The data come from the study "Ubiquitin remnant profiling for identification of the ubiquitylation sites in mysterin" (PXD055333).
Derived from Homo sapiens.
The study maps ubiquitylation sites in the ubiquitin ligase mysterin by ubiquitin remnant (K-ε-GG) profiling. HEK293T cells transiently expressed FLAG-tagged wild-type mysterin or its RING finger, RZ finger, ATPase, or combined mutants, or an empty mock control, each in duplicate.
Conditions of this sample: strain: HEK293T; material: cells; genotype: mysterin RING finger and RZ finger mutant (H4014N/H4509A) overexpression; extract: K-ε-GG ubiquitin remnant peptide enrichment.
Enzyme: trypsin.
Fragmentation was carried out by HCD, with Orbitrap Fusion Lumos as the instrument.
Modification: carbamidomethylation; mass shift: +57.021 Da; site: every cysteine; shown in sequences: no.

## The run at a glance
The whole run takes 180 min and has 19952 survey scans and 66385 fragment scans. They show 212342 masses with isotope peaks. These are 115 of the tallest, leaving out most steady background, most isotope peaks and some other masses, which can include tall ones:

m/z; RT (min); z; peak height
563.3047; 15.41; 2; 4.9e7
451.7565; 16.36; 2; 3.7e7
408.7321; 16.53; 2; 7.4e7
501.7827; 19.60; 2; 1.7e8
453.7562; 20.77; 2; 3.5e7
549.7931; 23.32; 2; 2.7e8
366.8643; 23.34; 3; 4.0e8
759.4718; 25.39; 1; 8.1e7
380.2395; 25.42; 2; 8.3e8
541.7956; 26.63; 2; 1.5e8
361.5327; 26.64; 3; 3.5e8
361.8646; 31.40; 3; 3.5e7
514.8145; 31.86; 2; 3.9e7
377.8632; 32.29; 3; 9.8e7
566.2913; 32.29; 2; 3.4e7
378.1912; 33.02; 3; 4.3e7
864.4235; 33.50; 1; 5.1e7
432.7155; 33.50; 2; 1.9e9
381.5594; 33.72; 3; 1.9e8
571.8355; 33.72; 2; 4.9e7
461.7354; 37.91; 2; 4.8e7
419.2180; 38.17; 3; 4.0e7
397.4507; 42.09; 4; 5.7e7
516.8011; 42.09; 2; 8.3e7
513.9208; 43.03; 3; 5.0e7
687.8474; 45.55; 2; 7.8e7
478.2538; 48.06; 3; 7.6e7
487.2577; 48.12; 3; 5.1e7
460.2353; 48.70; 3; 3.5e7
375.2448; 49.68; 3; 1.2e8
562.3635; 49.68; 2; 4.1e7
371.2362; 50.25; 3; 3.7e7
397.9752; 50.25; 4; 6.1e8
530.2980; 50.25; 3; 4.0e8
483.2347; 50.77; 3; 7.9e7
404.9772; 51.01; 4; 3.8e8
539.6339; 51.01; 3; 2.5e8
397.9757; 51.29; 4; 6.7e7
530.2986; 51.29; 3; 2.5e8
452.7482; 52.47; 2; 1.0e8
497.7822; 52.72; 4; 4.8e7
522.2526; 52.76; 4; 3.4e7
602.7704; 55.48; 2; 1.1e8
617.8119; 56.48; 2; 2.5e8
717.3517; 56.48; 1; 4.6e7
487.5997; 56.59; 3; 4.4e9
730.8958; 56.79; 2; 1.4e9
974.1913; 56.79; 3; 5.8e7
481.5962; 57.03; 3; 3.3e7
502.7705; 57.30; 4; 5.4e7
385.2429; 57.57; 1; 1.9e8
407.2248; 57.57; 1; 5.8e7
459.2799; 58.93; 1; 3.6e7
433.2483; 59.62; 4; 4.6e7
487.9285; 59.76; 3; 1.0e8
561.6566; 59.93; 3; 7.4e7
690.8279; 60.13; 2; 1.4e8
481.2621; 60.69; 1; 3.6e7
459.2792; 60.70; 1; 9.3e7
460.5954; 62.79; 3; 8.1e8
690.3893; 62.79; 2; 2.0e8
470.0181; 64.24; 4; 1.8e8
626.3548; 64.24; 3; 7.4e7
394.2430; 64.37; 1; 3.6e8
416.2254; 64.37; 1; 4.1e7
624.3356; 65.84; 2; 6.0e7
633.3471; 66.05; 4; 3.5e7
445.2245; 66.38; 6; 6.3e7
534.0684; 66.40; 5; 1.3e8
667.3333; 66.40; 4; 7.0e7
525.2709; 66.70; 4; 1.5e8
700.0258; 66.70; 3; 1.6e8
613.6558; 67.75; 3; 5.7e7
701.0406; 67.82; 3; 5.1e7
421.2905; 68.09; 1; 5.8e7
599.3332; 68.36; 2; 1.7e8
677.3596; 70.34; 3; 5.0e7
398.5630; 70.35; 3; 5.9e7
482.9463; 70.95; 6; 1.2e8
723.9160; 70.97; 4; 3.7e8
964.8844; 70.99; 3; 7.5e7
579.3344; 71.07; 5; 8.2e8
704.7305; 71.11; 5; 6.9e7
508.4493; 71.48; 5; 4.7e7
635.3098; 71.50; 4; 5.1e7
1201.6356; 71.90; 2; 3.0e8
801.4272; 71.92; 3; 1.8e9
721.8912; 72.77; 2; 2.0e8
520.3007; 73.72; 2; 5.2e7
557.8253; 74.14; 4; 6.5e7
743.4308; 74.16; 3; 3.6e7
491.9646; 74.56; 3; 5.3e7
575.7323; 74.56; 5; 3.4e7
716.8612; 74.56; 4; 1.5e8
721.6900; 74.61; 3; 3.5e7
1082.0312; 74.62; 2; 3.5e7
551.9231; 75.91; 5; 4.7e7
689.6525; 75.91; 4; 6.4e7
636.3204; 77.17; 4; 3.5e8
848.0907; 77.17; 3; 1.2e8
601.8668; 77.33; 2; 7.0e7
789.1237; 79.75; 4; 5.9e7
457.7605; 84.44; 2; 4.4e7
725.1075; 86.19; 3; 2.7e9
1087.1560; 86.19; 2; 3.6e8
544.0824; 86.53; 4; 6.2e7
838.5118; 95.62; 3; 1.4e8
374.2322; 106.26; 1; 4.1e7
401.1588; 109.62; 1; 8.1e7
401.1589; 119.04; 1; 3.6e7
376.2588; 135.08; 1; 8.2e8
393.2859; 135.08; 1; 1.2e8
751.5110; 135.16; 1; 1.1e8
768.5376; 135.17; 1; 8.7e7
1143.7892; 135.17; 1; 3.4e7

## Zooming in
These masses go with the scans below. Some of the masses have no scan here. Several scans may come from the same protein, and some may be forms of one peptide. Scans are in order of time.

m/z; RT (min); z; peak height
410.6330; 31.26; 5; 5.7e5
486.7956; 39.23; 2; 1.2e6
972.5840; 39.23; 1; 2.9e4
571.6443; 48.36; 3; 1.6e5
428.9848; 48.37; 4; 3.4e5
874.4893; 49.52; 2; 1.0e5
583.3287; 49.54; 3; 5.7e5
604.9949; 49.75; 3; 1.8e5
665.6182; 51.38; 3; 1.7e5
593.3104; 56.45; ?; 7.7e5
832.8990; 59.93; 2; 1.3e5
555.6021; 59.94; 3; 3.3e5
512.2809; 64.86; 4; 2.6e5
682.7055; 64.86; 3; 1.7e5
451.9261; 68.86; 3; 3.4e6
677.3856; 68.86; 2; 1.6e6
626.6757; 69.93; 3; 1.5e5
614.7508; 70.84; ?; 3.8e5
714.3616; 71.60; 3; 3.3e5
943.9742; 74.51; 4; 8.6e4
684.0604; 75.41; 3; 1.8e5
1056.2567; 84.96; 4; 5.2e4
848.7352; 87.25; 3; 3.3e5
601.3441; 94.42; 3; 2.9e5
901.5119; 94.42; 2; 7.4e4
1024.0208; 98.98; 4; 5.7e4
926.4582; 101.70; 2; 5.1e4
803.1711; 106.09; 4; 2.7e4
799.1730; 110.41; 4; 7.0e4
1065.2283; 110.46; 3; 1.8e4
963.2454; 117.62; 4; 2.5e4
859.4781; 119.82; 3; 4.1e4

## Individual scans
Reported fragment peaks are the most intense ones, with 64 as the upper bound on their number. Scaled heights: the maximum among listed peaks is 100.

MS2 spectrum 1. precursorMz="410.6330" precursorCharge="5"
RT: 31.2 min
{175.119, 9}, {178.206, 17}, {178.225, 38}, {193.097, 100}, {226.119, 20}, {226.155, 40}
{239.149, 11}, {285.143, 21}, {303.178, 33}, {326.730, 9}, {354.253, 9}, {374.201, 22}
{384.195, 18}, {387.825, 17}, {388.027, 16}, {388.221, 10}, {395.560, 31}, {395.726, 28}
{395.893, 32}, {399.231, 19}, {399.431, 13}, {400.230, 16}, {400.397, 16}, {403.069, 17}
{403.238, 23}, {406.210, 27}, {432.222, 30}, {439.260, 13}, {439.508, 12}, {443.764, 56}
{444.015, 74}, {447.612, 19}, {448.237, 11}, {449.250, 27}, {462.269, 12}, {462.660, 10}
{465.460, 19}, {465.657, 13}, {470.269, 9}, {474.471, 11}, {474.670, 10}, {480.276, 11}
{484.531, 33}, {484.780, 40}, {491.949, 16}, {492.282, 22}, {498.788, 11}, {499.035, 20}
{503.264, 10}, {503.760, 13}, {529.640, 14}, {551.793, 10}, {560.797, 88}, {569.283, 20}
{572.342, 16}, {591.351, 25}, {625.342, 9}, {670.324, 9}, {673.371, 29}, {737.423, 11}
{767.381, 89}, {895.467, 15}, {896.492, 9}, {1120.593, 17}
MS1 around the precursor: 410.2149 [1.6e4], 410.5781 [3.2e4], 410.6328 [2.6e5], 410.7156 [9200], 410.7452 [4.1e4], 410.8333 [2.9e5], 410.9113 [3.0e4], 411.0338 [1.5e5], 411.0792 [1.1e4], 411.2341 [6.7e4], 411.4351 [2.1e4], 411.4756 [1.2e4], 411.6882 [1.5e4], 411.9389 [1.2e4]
Assignment: GYK(gg)IKPKPQKPTHEQR (confidence 55%); alternatively GYKIK(gg)PKPQKPTHEQR (confidence 40%)
The fragments leave the site open.
Fragment assignments, taking the likeliest candidate:
{175.119, 9} <y1>, {178.206, 17} <?>, {178.225, 38} <?>, {193.097, 100} <a2>, {226.119, 20} <internal PQ>, {226.155, 40} <internal KP>
{239.149, 11} <?>, {285.143, 21} <y4^2+>, {303.178, 33} <y2>, {326.730, 9} <?>, {354.253, 9} <internal KPK>, {374.201, 22} <y9^3+>
{384.195, 18} <y6^2+>, {387.825, 17} <?>, {388.027, 16} <?>, {388.221, 10} <?>, {395.560, 31} <?>, {395.726, 28} <?>
{395.893, 32} <?>, {399.231, 19} <y15^5+>, {399.431, 13} <y15^5+ isotope>, {400.230, 16} <?>, {400.397, 16} <?>, {403.069, 17} <?>
{403.238, 23} <?>, {406.210, 27} <internal YK(gg)>, {432.222, 30} <y3>, {439.260, 13} <?>, {439.508, 12} <?>, {443.764, 56} <?>
{444.015, 74} <?>, {447.612, 19} <?>, {448.237, 11} <y7^2+>, {449.250, 27} <y11^3+>, {462.269, 12} <?>, {462.660, 10} <?>
{465.460, 19} <?>, {465.657, 13} <?>, {470.269, 9} <?>, {474.471, 11} <?>, {474.670, 10} <?>, {480.276, 11} <?>
{484.531, 33} <?>, {484.780, 40} <?>, {491.949, 16} <y12^3+>, {492.282, 22} <y12^3+ isotope>, {498.788, 11} <?>, {499.035, 20} <?>
{503.264, 10} <y8-H2O^2+>, {503.760, 13} <y8-NH3^2+>, {529.640, 14} <y13^3+>, {551.793, 10} <y9-H2O^2+>, {560.797, 88} <y9^2+>, {569.283, 20} <y4>
{572.342, 16} <?>, {591.351, 25} <?>, {625.342, 9} <?>, {670.324, 9} <y5>, {673.371, 29} <y11^2+>, {737.423, 11} <y12^2+>
{767.381, 89} <y6>, {895.467, 15} <y7>, {896.492, 9} <?>, {1120.593, 17} <y9>

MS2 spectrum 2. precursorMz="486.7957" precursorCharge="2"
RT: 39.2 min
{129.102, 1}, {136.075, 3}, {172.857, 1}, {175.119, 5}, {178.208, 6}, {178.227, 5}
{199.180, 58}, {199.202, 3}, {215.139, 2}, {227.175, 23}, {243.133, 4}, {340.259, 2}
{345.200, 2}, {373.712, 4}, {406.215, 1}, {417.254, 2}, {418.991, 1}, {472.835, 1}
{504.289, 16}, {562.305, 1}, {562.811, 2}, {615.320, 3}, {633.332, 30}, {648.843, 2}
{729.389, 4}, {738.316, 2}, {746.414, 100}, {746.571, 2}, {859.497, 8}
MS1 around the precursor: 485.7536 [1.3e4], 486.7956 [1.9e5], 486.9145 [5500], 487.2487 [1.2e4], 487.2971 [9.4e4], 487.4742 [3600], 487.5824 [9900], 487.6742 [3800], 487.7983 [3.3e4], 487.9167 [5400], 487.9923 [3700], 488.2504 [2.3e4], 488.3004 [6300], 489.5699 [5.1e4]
Assignment: LILESK(gg)R (confidence 99%)
Fragment assignments:
{129.102, 1} <?>, {136.075, 3} <?>, {172.857, 1} <?>, {175.119, 5} <y1>, {178.208, 6} <?>, {178.227, 5} <?>
{199.180, 58} <a2>, {199.202, 3} <?>, {215.139, 2} <internal LE-CO>, {227.175, 23} <b2>, {243.133, 4} <internal LE>, {340.259, 2} <b3>
{345.200, 2} <?>, {373.712, 4} <y5^2+>, {406.215, 1} <?>, {417.254, 2} <y2>, {418.991, 1} <?>, {472.835, 1} <?>
{504.289, 16} <y3>, {562.305, 1} <?>, {562.811, 2} <?>, {615.320, 3} <y4-H2O>, {633.332, 30} <y4>, {648.843, 2} <?>
{729.389, 4} <y5-NH3>, {738.316, 2} <?>, {746.414, 100} <y5>, {746.571, 2} <?>, {859.497, 8} <y6>

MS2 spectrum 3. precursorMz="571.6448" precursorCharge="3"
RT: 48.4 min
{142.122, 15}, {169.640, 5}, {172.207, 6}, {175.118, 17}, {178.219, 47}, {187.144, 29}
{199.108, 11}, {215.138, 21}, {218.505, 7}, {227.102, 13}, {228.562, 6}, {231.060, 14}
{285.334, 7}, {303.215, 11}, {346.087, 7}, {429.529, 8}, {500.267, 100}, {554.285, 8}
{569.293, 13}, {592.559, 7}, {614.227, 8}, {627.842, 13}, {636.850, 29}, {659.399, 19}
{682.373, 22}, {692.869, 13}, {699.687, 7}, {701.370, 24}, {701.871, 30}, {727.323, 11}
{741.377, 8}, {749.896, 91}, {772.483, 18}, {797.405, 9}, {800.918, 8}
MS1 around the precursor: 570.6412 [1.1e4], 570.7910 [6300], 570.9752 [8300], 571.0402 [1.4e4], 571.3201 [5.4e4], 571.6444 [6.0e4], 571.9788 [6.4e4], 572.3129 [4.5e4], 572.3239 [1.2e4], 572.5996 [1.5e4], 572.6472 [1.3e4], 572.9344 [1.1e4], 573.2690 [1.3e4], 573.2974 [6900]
Assignment: LTPEEEEILNK(gg)KR (confidence 90%); alternatively LTPEEEEILNKK(gg)R (confidence 5%)
The fragments leave the site open.
Fragment assignments, taking the likeliest candidate:
{142.122, 15} <?>, {169.640, 5} <?>, {172.207, 6} <?>, {175.118, 17} <y1>, {178.219, 47} <?>, {187.144, 29} <a2>
{199.108, 11} <internal TP>, {215.138, 21} <b2>, {218.505, 7} <?>, {227.102, 13} <internal PE>, {228.562, 6} <?>, {231.060, 14} <?>
{285.334, 7} <?>, {303.215, 11} <y2>, {346.087, 7} <?>, {429.529, 8} <?>, {500.267, 100} <y11^3+>, {554.285, 8} <?>
{569.293, 13} <?>, {592.559, 7} <?>, {614.227, 8} <internal PEEEE>, {627.842, 13} <y9-H2O^2+>, {636.850, 29} <y9^2+>, {659.399, 19} <y4>
{682.373, 22} <?>, {692.869, 13} <y10-NH3^2+>, {699.687, 7} <?>, {701.370, 24} <y10^2+>, {701.871, 30} <y10^2+ isotope>, {727.323, 11} <?>
{741.377, 8} <y11-NH3^2+>, {749.896, 91} <y11^2+>, {772.483, 18} <y5>, {797.405, 9} <?>, {800.918, 8} <?>

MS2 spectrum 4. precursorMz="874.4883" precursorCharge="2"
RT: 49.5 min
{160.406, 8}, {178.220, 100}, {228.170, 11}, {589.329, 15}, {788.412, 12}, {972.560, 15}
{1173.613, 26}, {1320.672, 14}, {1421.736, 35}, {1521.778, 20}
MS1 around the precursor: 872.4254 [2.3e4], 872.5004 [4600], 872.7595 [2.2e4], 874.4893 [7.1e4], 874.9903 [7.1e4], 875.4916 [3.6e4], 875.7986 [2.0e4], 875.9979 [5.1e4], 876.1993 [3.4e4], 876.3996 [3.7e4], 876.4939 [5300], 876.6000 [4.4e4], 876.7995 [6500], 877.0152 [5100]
Assignment: VKVTFNSALAQK(gg)EAK (confidence 90%); alternatively VKVTFNSALAQKEAK(gg) (confidence 5%)
The fragments leave the site open.
Fragment assignments, taking the likeliest candidate:
{160.406, 8} <?>, {178.220, 100} <?>, {228.170, 11} <b2>, {589.329, 15} <y4>, {788.412, 12} <y6>, {972.560, 15} <y8>
{1173.613, 26} <y10>, {1320.672, 14} <y11>, {1421.736, 35} <y12>, {1521.778, 20} <?>

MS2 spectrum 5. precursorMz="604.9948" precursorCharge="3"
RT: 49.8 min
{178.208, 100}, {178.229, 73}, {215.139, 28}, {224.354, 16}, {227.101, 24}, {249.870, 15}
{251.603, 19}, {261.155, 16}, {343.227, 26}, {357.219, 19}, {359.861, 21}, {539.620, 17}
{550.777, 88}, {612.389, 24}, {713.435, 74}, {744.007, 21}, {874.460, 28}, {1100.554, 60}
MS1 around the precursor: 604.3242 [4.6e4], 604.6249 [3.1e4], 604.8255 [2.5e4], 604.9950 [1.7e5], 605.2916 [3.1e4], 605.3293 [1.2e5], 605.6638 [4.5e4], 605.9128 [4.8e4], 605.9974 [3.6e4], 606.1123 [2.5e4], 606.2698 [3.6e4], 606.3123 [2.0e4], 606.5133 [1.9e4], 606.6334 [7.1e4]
Assignment: KGAK(gg)LTPEEEEILNK (confidence 50%); alternatively K(gg)GAKLTPEEEEILNK (confidence 40%)
The fragments leave the site open.
Fragment assignments, taking the likeliest candidate:
{178.208, 100} <?>, {178.229, 73} <?>, {215.139, 28} <internal LT>, {224.354, 16} <?>, {227.101, 24} <?>, {249.870, 15} <?>
{251.603, 19} <?>, {261.155, 16} <y2>, {343.227, 26} <?>, {357.219, 19} <b6^2+>, {359.861, 21} <?>, {539.620, 17} <?>
{550.777, 88} <y9^2+>, {612.389, 24} <b5>, {713.435, 74} <b6>, {744.007, 21} <?>, {874.460, 28} <y7>, {1100.554, 60} <y9>

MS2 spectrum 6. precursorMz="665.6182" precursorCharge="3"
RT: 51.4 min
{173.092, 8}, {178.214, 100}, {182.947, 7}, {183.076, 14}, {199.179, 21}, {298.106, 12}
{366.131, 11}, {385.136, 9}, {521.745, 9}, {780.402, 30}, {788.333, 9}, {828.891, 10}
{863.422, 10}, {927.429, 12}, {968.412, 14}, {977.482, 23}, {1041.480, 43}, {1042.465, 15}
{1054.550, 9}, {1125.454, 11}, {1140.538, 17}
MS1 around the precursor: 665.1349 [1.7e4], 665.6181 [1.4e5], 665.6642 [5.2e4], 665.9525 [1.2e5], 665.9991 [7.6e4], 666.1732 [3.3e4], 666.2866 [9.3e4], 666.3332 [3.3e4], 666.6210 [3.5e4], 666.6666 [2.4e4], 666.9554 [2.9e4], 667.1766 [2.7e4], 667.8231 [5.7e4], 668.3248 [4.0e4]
Assignment: EADSSSDYVNM(ox)DFTK(gg)R (confidence 90%)
Fragment assignments:
{173.092, 8} <a2>, {178.214, 100} <?>, {182.947, 7} <?>, {183.076, 14} <b2-H2O>, {199.179, 21} <?>, {298.106, 12} <b3-H2O>
{366.131, 11} <internal SDY>, {385.136, 9} <b4-H2O>, {521.745, 9} <?>, {780.402, 30} <y5>, {788.333, 9} <y12-NH3^2+>, {828.891, 10} <?>
{863.422, 10} <?>, {927.429, 12} <y6>, {968.412, 14} <?>, {977.482, 23} <y7-CH4SO>, {1041.480, 43} <y7>, {1042.465, 15} <?>
{1054.550, 9} <?>, {1125.454, 11} <?>, {1140.538, 17} <y8>

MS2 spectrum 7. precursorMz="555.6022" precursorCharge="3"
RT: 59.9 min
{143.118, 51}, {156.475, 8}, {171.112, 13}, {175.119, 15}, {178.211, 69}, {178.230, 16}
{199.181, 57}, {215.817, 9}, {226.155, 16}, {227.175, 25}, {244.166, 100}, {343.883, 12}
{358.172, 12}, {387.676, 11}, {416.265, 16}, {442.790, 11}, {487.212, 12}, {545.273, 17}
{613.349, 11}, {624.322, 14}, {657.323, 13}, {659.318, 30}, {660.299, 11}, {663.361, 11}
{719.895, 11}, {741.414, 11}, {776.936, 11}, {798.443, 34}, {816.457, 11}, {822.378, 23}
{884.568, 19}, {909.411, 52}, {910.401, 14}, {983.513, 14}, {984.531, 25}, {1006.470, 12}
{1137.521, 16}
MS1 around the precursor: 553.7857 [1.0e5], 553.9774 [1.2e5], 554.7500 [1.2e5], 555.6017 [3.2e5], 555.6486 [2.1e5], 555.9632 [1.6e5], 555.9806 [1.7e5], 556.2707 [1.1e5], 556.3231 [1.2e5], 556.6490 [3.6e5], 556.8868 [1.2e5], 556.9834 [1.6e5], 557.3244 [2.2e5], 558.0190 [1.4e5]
Assignment: GLDK(gg)EVSYNWDPK (confidence 99%)
Fragment assignments:
{143.118, 51} <a2>, {156.475, 8} <?>, {171.112, 13} <b2>, {175.119, 15} <?>, {178.211, 69} <?>, {178.230, 16} <?>
{199.181, 57} <?>, {215.817, 9} <?>, {226.155, 16} <y2-H2O>, {227.175, 25} <?>, {244.166, 100} <y2>, {343.883, 12} <?>
{358.172, 12} <internal DK(gg)>, {387.676, 11} <?>, {416.265, 16} <?>, {442.790, 11} <?>, {487.212, 12} <internal DK(gg)E>, {545.273, 17} <y4>
{613.349, 11} <?>, {624.322, 14} <?>, {657.323, 13} <b5>, {659.318, 30} <y5>, {660.299, 11} <?>, {663.361, 11} <?>
{719.895, 11} <?>, {741.414, 11} <?>, {776.936, 11} <?>, {798.443, 34} <?>, {816.457, 11} <?>, {822.378, 23} <y6>
{884.568, 19} <?>, {909.411, 52} <y7>, {910.401, 14} <?>, {983.513, 14} <?>, {984.531, 25} <?>, {1006.470, 12} <?>
{1137.521, 16} <y9>

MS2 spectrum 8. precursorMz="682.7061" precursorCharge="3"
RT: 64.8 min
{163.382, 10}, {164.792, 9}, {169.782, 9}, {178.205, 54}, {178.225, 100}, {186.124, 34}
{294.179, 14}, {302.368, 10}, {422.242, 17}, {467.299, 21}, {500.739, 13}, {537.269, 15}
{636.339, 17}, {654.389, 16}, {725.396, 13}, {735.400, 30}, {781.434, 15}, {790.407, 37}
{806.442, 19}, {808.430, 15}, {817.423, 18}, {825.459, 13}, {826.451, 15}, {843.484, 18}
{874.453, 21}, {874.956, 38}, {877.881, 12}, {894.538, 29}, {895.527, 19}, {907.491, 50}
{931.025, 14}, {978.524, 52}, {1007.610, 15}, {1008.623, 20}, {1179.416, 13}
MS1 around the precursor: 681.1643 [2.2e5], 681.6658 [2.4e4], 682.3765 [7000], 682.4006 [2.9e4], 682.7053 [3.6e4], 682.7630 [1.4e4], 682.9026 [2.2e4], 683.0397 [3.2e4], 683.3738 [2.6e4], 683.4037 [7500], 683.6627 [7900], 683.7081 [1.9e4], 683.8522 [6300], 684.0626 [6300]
Assignment: IGKPAPDFK(gg)ATAVVDGAFK (confidence 99%)
Fragment assignments:
{163.382, 10} <?>, {164.792, 9} <?>, {169.782, 9} <?>, {178.205, 54} <?>, {178.225, 100} <?>, {186.124, 34} <internal GK>
{294.179, 14} <y2>, {302.368, 10} <?>, {422.242, 17} <y4>, {467.299, 21} <b5>, {500.739, 13} <?>, {537.269, 15} <y5>
{636.339, 17} <y6>, {654.389, 16} <?>, {725.396, 13} <?>, {735.400, 30} <y7>, {781.434, 15} <?>, {790.407, 37} <y14^2+>
{806.442, 19} <y8>, {808.430, 15} <b8-H2O>, {817.423, 18} <y15-NH3^2+>, {825.459, 13} <?>, {826.451, 15} <b8>, {843.484, 18} <?>
{874.453, 21} <y16^2+>, {874.956, 38} <y16^2+ isotope>, {877.881, 12} <?>, {894.538, 29} <?>, {895.527, 19} <?>, {907.491, 50} <y9>
{931.025, 14} <?>, {978.524, 52} <y10>, {1007.610, 15} <?>, {1008.623, 20} <?>, {1179.416, 13} <?>

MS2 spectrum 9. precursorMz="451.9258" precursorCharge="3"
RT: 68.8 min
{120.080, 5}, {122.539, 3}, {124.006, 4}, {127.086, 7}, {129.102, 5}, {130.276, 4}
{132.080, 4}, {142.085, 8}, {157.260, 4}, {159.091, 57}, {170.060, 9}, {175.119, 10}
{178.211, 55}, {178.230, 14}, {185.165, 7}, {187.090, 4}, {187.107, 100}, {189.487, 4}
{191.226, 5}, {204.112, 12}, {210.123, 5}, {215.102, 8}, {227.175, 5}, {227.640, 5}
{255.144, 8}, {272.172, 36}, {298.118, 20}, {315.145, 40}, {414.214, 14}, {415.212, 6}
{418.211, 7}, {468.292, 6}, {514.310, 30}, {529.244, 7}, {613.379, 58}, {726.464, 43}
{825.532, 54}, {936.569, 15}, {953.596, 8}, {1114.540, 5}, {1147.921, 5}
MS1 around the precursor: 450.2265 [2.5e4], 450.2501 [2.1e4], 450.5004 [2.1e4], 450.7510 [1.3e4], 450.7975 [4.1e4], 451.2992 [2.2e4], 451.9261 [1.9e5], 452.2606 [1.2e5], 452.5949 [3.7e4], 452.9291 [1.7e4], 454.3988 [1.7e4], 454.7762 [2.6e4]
Assignment: DVWQVIVK(gg)PR (confidence 99%)
Fragment assignments:
{120.080, 5} <?>, {122.539, 3} <?>, {124.006, 4} <?>, {127.086, 7} <?>, {129.102, 5} <?>, {130.276, 4} <?>
{132.080, 4} <?>, {142.085, 8} <?>, {157.260, 4} <?>, {159.091, 57} <imm(W)>, {170.060, 9} <?>, {175.119, 10} <y1>
{178.211, 55} <?>, {178.230, 14} <?>, {185.165, 7} <?>, {187.090, 4} <?>, {187.107, 100} <a2>, {189.487, 4} <?>
{191.226, 5} <?>, {204.112, 12} <?>, {210.123, 5} <?>, {215.102, 8} <b2>, {227.175, 5} <?>, {227.640, 5} <?>
{255.144, 8} <y2-NH3>, {272.172, 36} <y2>, {298.118, 20} <?>, {315.145, 40} <internal WQ>, {414.214, 14} <internal VWQ>, {415.212, 6} <?>
{418.211, 7} <?>, {468.292, 6} <?>, {514.310, 30} <y3>, {529.244, 7} <b4>, {613.379, 58} <y4>, {726.464, 43} <y5>
{825.532, 54} <y6>, {936.569, 15} <y7-NH3>, {953.596, 8} <y7>, {1114.540, 5} <?>, {1147.921, 5} <?>

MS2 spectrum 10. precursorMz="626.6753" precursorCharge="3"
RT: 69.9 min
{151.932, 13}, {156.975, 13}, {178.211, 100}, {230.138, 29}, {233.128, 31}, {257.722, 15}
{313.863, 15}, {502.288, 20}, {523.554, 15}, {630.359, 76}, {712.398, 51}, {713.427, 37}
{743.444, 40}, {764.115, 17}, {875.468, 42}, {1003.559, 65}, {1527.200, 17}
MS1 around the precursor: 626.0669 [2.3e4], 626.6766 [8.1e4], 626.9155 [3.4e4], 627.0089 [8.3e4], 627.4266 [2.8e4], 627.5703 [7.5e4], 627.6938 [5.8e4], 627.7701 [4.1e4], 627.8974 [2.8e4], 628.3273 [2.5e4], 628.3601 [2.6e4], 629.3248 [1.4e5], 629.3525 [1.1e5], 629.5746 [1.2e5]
Assignment: LK(gg)ENLYPYLGPSTLR (confidence 90%)
Fragment assignments:
{151.932, 13} <?>, {156.975, 13} <?>, {178.211, 100} <?>, {230.138, 29} <?>, {233.128, 31} <?>, {257.722, 15} <?>
{313.863, 15} <?>, {502.288, 20} <y9^2+>, {523.554, 15} <?>, {630.359, 76} <y6>, {712.398, 51} <b5>, {713.427, 37} <?>
{743.444, 40} <y7>, {764.115, 17} <?>, {875.468, 42} <b6>, {1003.559, 65} <y9>, {1527.200, 17} <?>

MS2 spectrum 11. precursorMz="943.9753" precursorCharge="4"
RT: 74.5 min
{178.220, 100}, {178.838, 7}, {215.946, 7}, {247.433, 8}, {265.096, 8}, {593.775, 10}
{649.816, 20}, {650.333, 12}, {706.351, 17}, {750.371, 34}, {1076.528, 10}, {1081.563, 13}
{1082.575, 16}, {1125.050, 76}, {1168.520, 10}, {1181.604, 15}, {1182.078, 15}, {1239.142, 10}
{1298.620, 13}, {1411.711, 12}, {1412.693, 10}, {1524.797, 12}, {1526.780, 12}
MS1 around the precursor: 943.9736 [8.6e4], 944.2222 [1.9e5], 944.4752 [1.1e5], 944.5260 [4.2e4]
Assignment: K(gg)DEPKSGEEALIIPPDAVAVDCKDPDDVVPVGQR (confidence 35%); alternatively KDEPK(gg)SGEEALIIPPDAVAVDCKDPDDVVPVGQR (confidence 25%)
The fragments leave the site open.
Fragment assignments, taking the likeliest candidate:
{178.220, 100} <?>, {178.838, 7} <?>, {215.946, 7} <?>, {247.433, 8} <?>, {265.096, 8} <?>, {593.775, 10} <?>
{649.816, 20} <b11^2+>, {650.333, 12} <?>, {706.351, 17} <b12^2+>, {750.371, 34} <y21^3+>, {1076.528, 10} <y20^2+>, {1081.563, 13} <y10>
{1082.575, 16} <y10 isotope>, {1125.050, 76} <y21^2+>, {1168.520, 10} <b10-NH3>, {1181.604, 15} <y22^2+>, {1182.078, 15} <?>, {1239.142, 10} <?>
{1298.620, 13} <b11>, {1411.711, 12} <b12>, {1412.693, 10} <?>, {1524.797, 12} <b13>, {1526.780, 12} <?>

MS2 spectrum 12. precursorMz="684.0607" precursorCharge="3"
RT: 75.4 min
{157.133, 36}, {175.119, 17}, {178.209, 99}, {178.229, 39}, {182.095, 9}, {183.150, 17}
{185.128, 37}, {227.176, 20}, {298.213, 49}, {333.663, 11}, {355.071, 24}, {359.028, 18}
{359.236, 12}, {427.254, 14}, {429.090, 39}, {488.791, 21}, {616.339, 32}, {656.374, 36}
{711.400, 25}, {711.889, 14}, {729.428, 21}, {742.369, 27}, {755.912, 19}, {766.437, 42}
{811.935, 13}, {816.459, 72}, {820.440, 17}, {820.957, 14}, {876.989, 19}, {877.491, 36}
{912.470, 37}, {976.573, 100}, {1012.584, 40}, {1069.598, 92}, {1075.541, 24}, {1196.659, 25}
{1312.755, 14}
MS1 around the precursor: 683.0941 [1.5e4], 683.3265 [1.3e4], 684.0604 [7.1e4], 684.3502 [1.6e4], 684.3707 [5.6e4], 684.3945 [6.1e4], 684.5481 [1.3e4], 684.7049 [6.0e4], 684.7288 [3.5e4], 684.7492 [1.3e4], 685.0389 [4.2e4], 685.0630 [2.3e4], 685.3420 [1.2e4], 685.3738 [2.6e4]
Assignment: ALLLEAQK(gg)GPVSLQEAIR (confidence 99%)
Fragment assignments:
{157.133, 36} <a2>, {175.119, 17} <y1>, {178.209, 99} <?>, {178.229, 39} <?>, {182.095, 9} <?>, {183.150, 17} <?>
{185.128, 37} <b2>, {227.176, 20} <internal LL>, {298.213, 49} <b3>, {333.663, 11} <?>, {355.071, 24} <?>, {359.028, 18} <?>
{359.236, 12} <y3>, {427.254, 14} <internal LLEA>, {429.090, 39} <?>, {488.791, 21} <?>, {616.339, 32} <y5>, {656.374, 36} <y11^2+>
{711.400, 25} <y12-H2O^2+>, {711.889, 14} <y12-NH3^2+>, {729.428, 21} <y6>, {742.369, 27} <?>, {755.912, 19} <y13^2+>, {766.437, 42} <?>
{811.935, 13} <y14-NH3^2+>, {816.459, 72} <y7>, {820.440, 17} <y14^2+>, {820.957, 14} <?>, {876.989, 19} <y15^2+>, {877.491, 36} <y15^2+ isotope>
{912.470, 37} <?>, {976.573, 100} <?>, {1012.584, 40} <y9>, {1069.598, 92} <y10>, {1075.541, 24} <?>, {1196.659, 25} <?>
{1312.755, 14} <?>

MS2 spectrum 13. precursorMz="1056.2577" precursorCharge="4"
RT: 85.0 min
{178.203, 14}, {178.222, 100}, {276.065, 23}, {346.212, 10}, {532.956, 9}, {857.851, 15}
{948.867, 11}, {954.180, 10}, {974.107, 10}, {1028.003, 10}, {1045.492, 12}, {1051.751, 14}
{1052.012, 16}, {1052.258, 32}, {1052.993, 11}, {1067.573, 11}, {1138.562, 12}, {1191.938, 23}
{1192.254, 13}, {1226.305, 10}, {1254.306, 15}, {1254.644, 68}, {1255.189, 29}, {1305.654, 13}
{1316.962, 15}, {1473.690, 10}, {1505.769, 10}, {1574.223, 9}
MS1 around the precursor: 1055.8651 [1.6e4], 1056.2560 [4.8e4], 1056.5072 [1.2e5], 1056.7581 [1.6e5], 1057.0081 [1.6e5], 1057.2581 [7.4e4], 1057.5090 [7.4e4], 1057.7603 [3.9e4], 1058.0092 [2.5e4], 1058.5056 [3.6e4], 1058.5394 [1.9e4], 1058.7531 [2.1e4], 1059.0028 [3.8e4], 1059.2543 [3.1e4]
Assignment: unknown

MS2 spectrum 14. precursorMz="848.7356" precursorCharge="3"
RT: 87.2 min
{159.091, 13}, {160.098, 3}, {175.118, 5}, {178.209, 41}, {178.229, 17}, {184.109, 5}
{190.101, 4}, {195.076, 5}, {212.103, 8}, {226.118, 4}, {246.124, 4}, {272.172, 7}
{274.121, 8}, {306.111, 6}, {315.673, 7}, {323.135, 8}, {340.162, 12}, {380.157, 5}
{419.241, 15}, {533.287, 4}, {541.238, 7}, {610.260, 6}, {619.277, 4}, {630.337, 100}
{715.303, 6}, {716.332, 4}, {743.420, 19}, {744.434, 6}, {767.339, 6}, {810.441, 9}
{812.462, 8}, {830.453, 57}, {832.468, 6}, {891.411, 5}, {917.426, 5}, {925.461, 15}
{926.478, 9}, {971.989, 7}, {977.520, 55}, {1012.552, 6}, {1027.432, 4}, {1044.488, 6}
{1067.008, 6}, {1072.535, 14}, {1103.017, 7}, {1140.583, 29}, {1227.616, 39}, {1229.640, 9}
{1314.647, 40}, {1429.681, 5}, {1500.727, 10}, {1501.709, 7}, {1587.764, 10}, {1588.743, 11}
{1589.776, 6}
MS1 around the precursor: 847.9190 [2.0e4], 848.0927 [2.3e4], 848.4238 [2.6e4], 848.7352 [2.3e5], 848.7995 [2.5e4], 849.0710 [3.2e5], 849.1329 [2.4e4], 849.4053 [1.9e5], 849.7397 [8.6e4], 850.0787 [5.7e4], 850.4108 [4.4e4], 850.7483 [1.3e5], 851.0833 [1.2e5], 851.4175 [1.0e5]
Assignment: NPQGGSSSK(gg)SWSSYFSLPNPFR (confidence 99%)
Fragment assignments:
{159.091, 13} <imm(W)>, {160.098, 3} <?>, {175.118, 5} <y1>, {178.209, 41} <?>, {178.229, 17} <?>, {184.109, 5} <a2>
{190.101, 4} <?>, {195.076, 5} <b2-NH3>, {212.103, 8} <b2>, {226.118, 4} <internal PQ>, {246.124, 4} <internal SW-CO>, {272.172, 7} <?>
{274.121, 8} <internal SW>, {306.111, 6} <?>, {315.673, 7} <y5^2+>, {323.135, 8} <b3-NH3>, {340.162, 12} <b3>, {380.157, 5} <b4-NH3>
{419.241, 15} <y3>, {533.287, 4} <y4>, {541.238, 7} <b6>, {610.260, 6} <b7-H2O>, {619.277, 4} <?>, {630.337, 100} <y5>
{715.303, 6} <b8>, {716.332, 4} <?>, {743.420, 19} <y6>, {744.434, 6} <?>, {767.339, 6} <?>, {810.441, 9} <?>
{812.462, 8} <?>, {830.453, 57} <y7>, {832.468, 6} <?>, {891.411, 5} <?>, {917.426, 5} <?>, {925.461, 15} <?>
{926.478, 9} <?>, {971.989, 7} <?>, {977.520, 55} <y8>, {1012.552, 6} <?>, {1027.432, 4} <?>, {1044.488, 6} <?>
{1067.008, 6} <?>, {1072.535, 14} <?>, {1103.017, 7} <y19^2+>, {1140.583, 29} <y9>, {1227.616, 39} <y10>, {1229.640, 9} <?>
{1314.647, 40} <y11>, {1429.681, 5} <?>, {1500.727, 10} <y12>, {1501.709, 7} <?>, {1587.764, 10} <y13>, {1588.743, 11} <?>
{1589.776, 6} <?>

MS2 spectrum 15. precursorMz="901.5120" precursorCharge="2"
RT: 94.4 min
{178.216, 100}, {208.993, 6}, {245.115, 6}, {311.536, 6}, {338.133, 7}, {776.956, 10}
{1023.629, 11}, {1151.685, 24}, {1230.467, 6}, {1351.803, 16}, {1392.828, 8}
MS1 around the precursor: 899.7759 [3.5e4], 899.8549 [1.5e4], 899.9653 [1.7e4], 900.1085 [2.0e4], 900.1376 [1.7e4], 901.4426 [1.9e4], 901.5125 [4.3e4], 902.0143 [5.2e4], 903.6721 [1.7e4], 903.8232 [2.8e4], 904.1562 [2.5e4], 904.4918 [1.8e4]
Assignment: SYSISIGAHLLTLLSAR (confidence 90%)
Fragment assignments:
{178.216, 100} <?>, {208.993, 6} <?>, {245.115, 6} <?>, {311.536, 6} <?>, {338.133, 7} <b3>, {776.956, 10} <?>
{1023.629, 11} <y9>, {1151.685, 24} <y11>, {1230.467, 6} <?>, {1351.803, 16} <y13>, {1392.828, 8} <?>

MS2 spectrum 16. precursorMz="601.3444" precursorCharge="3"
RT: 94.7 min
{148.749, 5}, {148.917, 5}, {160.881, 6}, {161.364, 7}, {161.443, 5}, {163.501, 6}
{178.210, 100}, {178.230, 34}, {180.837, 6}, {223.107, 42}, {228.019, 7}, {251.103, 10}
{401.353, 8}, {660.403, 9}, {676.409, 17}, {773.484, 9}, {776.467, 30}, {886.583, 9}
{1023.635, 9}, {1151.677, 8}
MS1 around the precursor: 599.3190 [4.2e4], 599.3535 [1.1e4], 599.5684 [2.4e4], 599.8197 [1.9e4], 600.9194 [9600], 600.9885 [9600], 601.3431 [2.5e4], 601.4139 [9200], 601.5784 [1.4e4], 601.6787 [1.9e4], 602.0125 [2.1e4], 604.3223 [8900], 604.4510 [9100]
Assignment: SYSISIGAHLLTLLSAR (confidence 90%)
Fragment assignments:
{148.749, 5} <?>, {148.917, 5} <?>, {160.881, 6} <?>, {161.364, 7} <?>, {161.443, 5} <?>, {163.501, 6} <?>
{178.210, 100} <?>, {178.230, 34} <?>, {180.837, 6} <?>, {223.107, 42} <a2>, {228.019, 7} <?>, {251.103, 10} <b2>
{401.353, 8} <?>, {660.403, 9} <y6>, {676.409, 17} <y13^2+>, {773.484, 9} <y7>, {776.467, 30} <y15^2+>, {886.583, 9} <y8>
{1023.635, 9} <y9>, {1151.677, 8} <y11>

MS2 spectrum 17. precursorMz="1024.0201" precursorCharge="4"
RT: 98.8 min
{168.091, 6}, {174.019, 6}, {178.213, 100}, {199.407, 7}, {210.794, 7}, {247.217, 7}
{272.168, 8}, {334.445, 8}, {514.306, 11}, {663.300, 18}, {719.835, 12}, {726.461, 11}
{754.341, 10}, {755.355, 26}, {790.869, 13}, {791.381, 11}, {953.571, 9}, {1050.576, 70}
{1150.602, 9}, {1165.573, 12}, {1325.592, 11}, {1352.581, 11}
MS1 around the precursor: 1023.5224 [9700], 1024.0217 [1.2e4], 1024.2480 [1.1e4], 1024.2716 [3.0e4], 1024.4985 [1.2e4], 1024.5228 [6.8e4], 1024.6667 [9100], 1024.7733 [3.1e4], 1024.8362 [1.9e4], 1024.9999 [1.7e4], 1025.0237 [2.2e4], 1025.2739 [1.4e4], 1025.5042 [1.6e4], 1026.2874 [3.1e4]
Assignment: CGTLGAQPDGEPAALAAAAAAEPPFYK(gg)DVWQVIVK(gg)PR (confidence 30%)
Fragment assignments:
{168.091, 6} <?>, {174.019, 6} <?>, {178.213, 100} <?>, {199.407, 7} <?>, {210.794, 7} <?>, {247.217, 7} <?>
{272.168, 8} <y2>, {334.445, 8} <?>, {514.306, 11} <y3>, {663.300, 18} <?>, {719.835, 12} <?>, {726.461, 11} <y5>
{754.341, 10} <?>, {755.355, 26} <?>, {790.869, 13} <?>, {791.381, 11} <?>, {953.571, 9} <y7>, {1050.576, 70} <y15^2+>
{1150.602, 9} <y17^2+>, {1165.573, 12} <?>, {1325.592, 11} <b14>, {1352.581, 11} <?>

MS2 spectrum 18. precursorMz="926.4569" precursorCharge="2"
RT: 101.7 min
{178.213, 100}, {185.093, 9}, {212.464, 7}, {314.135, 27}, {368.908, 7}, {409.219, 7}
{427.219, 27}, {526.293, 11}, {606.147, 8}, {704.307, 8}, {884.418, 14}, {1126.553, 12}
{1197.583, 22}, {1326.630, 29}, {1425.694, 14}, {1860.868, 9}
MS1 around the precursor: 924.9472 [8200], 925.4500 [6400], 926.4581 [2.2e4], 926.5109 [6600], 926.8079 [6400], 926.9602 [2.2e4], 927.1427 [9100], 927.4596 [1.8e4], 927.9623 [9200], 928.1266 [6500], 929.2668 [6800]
Assignment: (ac)-AAELVEAK(gg)NMVMSFR (confidence 99%)
Fragment assignments:
{178.213, 100} <?>, {185.093, 9} <b2>, {212.464, 7} <?>, {314.135, 27} <b3>, {368.908, 7} <?>, {409.219, 7} <y3>
{427.219, 27} <b4>, {526.293, 11} <b5>, {606.147, 8} <?>, {704.307, 8} <?>, {884.418, 14} <y7>, {1126.553, 12} <y8>
{1197.583, 22} <y9>, {1326.630, 29} <y10>, {1425.694, 14} <y11>, {1860.868, 9} <?>

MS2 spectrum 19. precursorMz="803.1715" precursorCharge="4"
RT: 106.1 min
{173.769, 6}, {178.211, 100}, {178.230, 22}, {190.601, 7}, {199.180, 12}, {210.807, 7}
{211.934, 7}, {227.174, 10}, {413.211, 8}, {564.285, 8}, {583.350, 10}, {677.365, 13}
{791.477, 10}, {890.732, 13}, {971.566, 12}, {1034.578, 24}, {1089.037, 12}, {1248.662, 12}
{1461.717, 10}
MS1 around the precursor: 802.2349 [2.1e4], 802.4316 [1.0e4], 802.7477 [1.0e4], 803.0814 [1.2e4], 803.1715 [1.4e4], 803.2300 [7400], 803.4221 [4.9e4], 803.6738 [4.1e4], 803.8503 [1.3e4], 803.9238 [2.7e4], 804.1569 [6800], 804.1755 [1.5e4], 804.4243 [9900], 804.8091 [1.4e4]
Assignment: LLDNFIPGWLNHGM(ox)HTTVLPFILIEM(ox)R (confidence 60%)
Fragment assignments:
{173.769, 6} <?>, {178.211, 100} <?>, {178.230, 22} <?>, {190.601, 7} <?>, {199.180, 12} <a2>, {210.807, 7} <?>
{211.934, 7} <?>, {227.174, 10} <b2>, {413.211, 8} <?>, {564.285, 8} <y4>, {583.350, 10} <?>, {677.365, 13} <y5>
{791.477, 10} <?>, {890.732, 13} <?>, {971.566, 12} <?>, {1034.578, 24} <y8>, {1089.037, 12} <?>, {1248.662, 12} <?>
{1461.717, 10} <?>

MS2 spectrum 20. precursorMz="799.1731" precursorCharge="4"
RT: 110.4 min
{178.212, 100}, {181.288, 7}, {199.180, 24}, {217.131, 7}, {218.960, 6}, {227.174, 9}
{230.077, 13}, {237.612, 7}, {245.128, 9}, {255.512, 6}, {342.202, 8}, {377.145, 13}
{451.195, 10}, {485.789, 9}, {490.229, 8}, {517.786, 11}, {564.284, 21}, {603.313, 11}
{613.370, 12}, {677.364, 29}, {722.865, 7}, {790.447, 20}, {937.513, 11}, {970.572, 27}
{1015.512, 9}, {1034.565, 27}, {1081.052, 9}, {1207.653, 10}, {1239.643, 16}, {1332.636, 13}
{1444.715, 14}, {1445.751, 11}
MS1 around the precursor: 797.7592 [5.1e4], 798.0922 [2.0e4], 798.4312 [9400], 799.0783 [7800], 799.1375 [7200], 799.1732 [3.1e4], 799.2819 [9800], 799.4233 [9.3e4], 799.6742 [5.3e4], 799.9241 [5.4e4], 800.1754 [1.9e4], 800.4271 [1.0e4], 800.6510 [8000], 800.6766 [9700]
Assignment: LLDNFIPGWLNHGMHTTVLPFILIEM(ox)R (confidence 90%)
Fragment assignments:
{178.212, 100} <?>, {181.288, 7} <?>, {199.180, 24} <a2>, {217.131, 7} <internal PF-CO>, {218.960, 6} <?>, {227.174, 9} <b2>
{230.077, 13} <internal DN>, {237.612, 7} <?>, {245.128, 9} <internal PF>, {255.512, 6} <?>, {342.202, 8} <b3>, {377.145, 13} <internal DNF>
{451.195, 10} <y3>, {485.789, 9} <y8-CH4SO^2+>, {490.229, 8} <internal LDNF>, {517.786, 11} <y8^2+>, {564.284, 21} <y4>, {603.313, 11} <b5>
{613.370, 12} <?>, {677.364, 29} <y5>, {722.865, 7} <?>, {790.447, 20} <y6>, {937.513, 11} <y7>, {970.572, 27} <y8-CH4SO>
{1015.512, 9} <b18-NH3^2+>, {1034.565, 27} <y8>, {1081.052, 9} <?>, {1207.653, 10} <?>, {1239.643, 16} <y21^2+>, {1332.636, 13} <?>
{1444.715, 14} <?>, {1445.751, 11} <?>

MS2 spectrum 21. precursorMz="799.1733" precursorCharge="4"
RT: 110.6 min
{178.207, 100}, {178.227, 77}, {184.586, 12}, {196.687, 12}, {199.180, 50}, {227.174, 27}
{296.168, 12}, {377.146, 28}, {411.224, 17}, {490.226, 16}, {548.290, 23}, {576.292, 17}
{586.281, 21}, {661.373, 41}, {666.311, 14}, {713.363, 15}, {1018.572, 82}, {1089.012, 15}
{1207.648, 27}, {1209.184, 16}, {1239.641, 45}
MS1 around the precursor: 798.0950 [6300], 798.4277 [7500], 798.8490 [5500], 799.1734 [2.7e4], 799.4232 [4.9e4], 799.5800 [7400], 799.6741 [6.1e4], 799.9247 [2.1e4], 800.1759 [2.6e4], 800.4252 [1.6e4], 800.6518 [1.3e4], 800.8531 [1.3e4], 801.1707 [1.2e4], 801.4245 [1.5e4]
Assignment: LLDNFIPGWLNHGM(ox)HTTVLPFILIEMR (confidence 60%)
Fragment assignments:
{178.207, 100} <?>, {178.227, 77} <?>, {184.586, 12} <?>, {196.687, 12} <?>, {199.180, 50} <a2>, {227.174, 27} <b2>
{296.168, 12} <?>, {377.146, 28} <internal DNF>, {411.224, 17} <?>, {490.226, 16} <internal LDNF>, {548.290, 23} <y4>, {576.292, 17} <?>
{586.281, 21} <b5-NH3>, {661.373, 41} <y5>, {666.311, 14} <?>, {713.363, 15} <?>, {1018.572, 82} <y8>, {1089.012, 15} <?>
{1207.648, 27} <y21-CH4SO^2+>, {1209.184, 16} <?>, {1239.641, 45} <y21^2+>

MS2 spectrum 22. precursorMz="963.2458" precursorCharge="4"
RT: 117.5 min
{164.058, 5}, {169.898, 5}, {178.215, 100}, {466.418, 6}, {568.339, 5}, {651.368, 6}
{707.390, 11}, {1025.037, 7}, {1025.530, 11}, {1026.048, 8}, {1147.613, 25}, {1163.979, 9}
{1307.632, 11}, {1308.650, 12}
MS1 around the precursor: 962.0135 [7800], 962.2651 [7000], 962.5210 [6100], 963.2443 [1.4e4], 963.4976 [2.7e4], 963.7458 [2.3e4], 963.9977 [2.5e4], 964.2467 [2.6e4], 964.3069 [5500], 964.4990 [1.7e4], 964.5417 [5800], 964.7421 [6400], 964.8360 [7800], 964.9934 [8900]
Assignment: LSDYKGKYVVLFFYPLDFTFVCPTEIIAFSNR (confidence 60%)
Fragment assignments:
{164.058, 5} <?>, {169.898, 5} <?>, {178.215, 100} <?>, {466.418, 6} <?>, {568.339, 5} <?>, {651.368, 6} <?>
{707.390, 11} <y6>, {1025.037, 7} <b17^2+>, {1025.530, 11} <b17^2+ isotope>, {1026.048, 8} <?>, {1147.613, 25} <y10>, {1163.979, 9} <?>
{1307.632, 11} <y11>, {1308.650, 12} <?>

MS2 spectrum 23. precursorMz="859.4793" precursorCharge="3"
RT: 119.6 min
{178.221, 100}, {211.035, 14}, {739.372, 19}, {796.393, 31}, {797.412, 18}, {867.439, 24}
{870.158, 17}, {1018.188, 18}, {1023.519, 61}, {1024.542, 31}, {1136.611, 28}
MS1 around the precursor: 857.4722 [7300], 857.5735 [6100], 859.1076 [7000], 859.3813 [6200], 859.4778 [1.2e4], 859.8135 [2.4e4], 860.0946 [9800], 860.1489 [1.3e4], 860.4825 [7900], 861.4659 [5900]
Assignment: TKNWSLIGSVLGALIGVAGSTYVNR (confidence 60%)
Fragment assignments:
{178.221, 100} <?>, {211.035, 14} <?>, {739.372, 19} <y6>, {796.393, 31} <y7>, {797.412, 18} <?>, {867.439, 24} <y8>
{870.158, 17} <?>, {1018.188, 18} <?>, {1023.519, 61} <y10>, {1024.542, 31} <?>, {1136.611, 28} <y11>

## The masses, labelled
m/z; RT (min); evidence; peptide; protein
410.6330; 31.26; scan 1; GYK(gg)IKPKPQKPTHEQR (site uncertain); IRS4
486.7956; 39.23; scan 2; LILESK(gg)R; IRS4
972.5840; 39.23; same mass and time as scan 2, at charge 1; LILESK(gg)R; IRS4
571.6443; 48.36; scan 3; LTPEEEEILNK(gg)KR (site uncertain); RPS8
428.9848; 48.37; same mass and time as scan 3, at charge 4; LTPEEEEILNK(gg)KR (site uncertain); RPS8
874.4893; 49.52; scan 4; VKVTFNSALAQK(gg)EAK (site uncertain); ITM2B
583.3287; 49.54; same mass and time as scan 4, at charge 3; VKVTFNSALAQK(gg)EAK (site uncertain); ITM2B
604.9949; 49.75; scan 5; KGAK(gg)LTPEEEEILNK (site uncertain); RPS8
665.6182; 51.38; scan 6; EADSSSDYVNM(ox)DFTK(gg)R; IRS4
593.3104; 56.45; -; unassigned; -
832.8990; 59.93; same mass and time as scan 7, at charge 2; GLDK(gg)EVSYNWDPK; IRS4
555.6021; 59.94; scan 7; GLDK(gg)EVSYNWDPK; IRS4
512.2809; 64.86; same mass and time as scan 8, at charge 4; IGKPAPDFK(gg)ATAVVDGAFK; PRDX2
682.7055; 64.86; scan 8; IGKPAPDFK(gg)ATAVVDGAFK; PRDX2
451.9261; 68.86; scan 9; DVWQVIVK(gg)PR; IRS4
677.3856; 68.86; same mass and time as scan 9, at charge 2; DVWQVIVK(gg)PR; IRS4
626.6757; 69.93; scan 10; LK(gg)ENLYPYLGPSTLR; VPS45
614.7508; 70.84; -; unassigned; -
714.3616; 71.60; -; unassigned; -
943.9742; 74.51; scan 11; K(gg)DEPKSGEEALIIPPDAVAVDCKDPDDVVPVGQR (only a guess); ITM2B, if the peptide is right
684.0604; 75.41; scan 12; ALLLEAQK(gg)GPVSLQEAIR; CCDC51
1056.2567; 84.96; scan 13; unassigned; -
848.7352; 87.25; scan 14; NPQGGSSSK(gg)SWSSYFSLPNPFR; IRS4
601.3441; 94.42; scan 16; SYSISIGAHLLTLLSAR; IRS4
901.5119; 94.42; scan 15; SYSISIGAHLLTLLSAR; IRS4
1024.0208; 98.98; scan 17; CGTLGAQPDGEPAALAAAAAAEPPFYK(gg)DVWQVIVK(gg)PR (only a guess); IRS4, if the peptide is right
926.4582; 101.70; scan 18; (ac)-AAELVEAK(gg)NMVMSFR; PIAS4
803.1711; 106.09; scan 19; LLDNFIPGWLNHGM(ox)HTTVLPFILIEM(ox)R (uncertain); AIG1, if the peptide is right
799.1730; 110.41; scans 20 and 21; LLDNFIPGWLNHGMHTTVLPFILIEM(ox)R; AIG1
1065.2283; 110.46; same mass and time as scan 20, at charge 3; LLDNFIPGWLNHGMHTTVLPFILIEM(ox)R; AIG1
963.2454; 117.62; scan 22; LSDYKGKYVVLFFYPLDFTFVCPTEIIAFSNR (uncertain); PRDX2, if the peptide is right
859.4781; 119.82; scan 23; TKNWSLIGSVLGALIGVAGSTYVNR (uncertain); CCDC51, if the peptide is right

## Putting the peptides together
- Scans 1, 2, 6, 7, 9, 14, 15 and 16: 7 peptides of Insulin receptor substrate 4 (IRS4, O14654). These scans cover residues 197-203, 233-242, 342-358, 795-816, 840-852 and 898-929 of its 1257 residues. Scan 17 may belong here too.
- Scans 3 and 5: 2 peptides of Small ribosomal subunit protein eS8 (RPS8, P62241). These scans cover residues 125-141 of its 208 residues.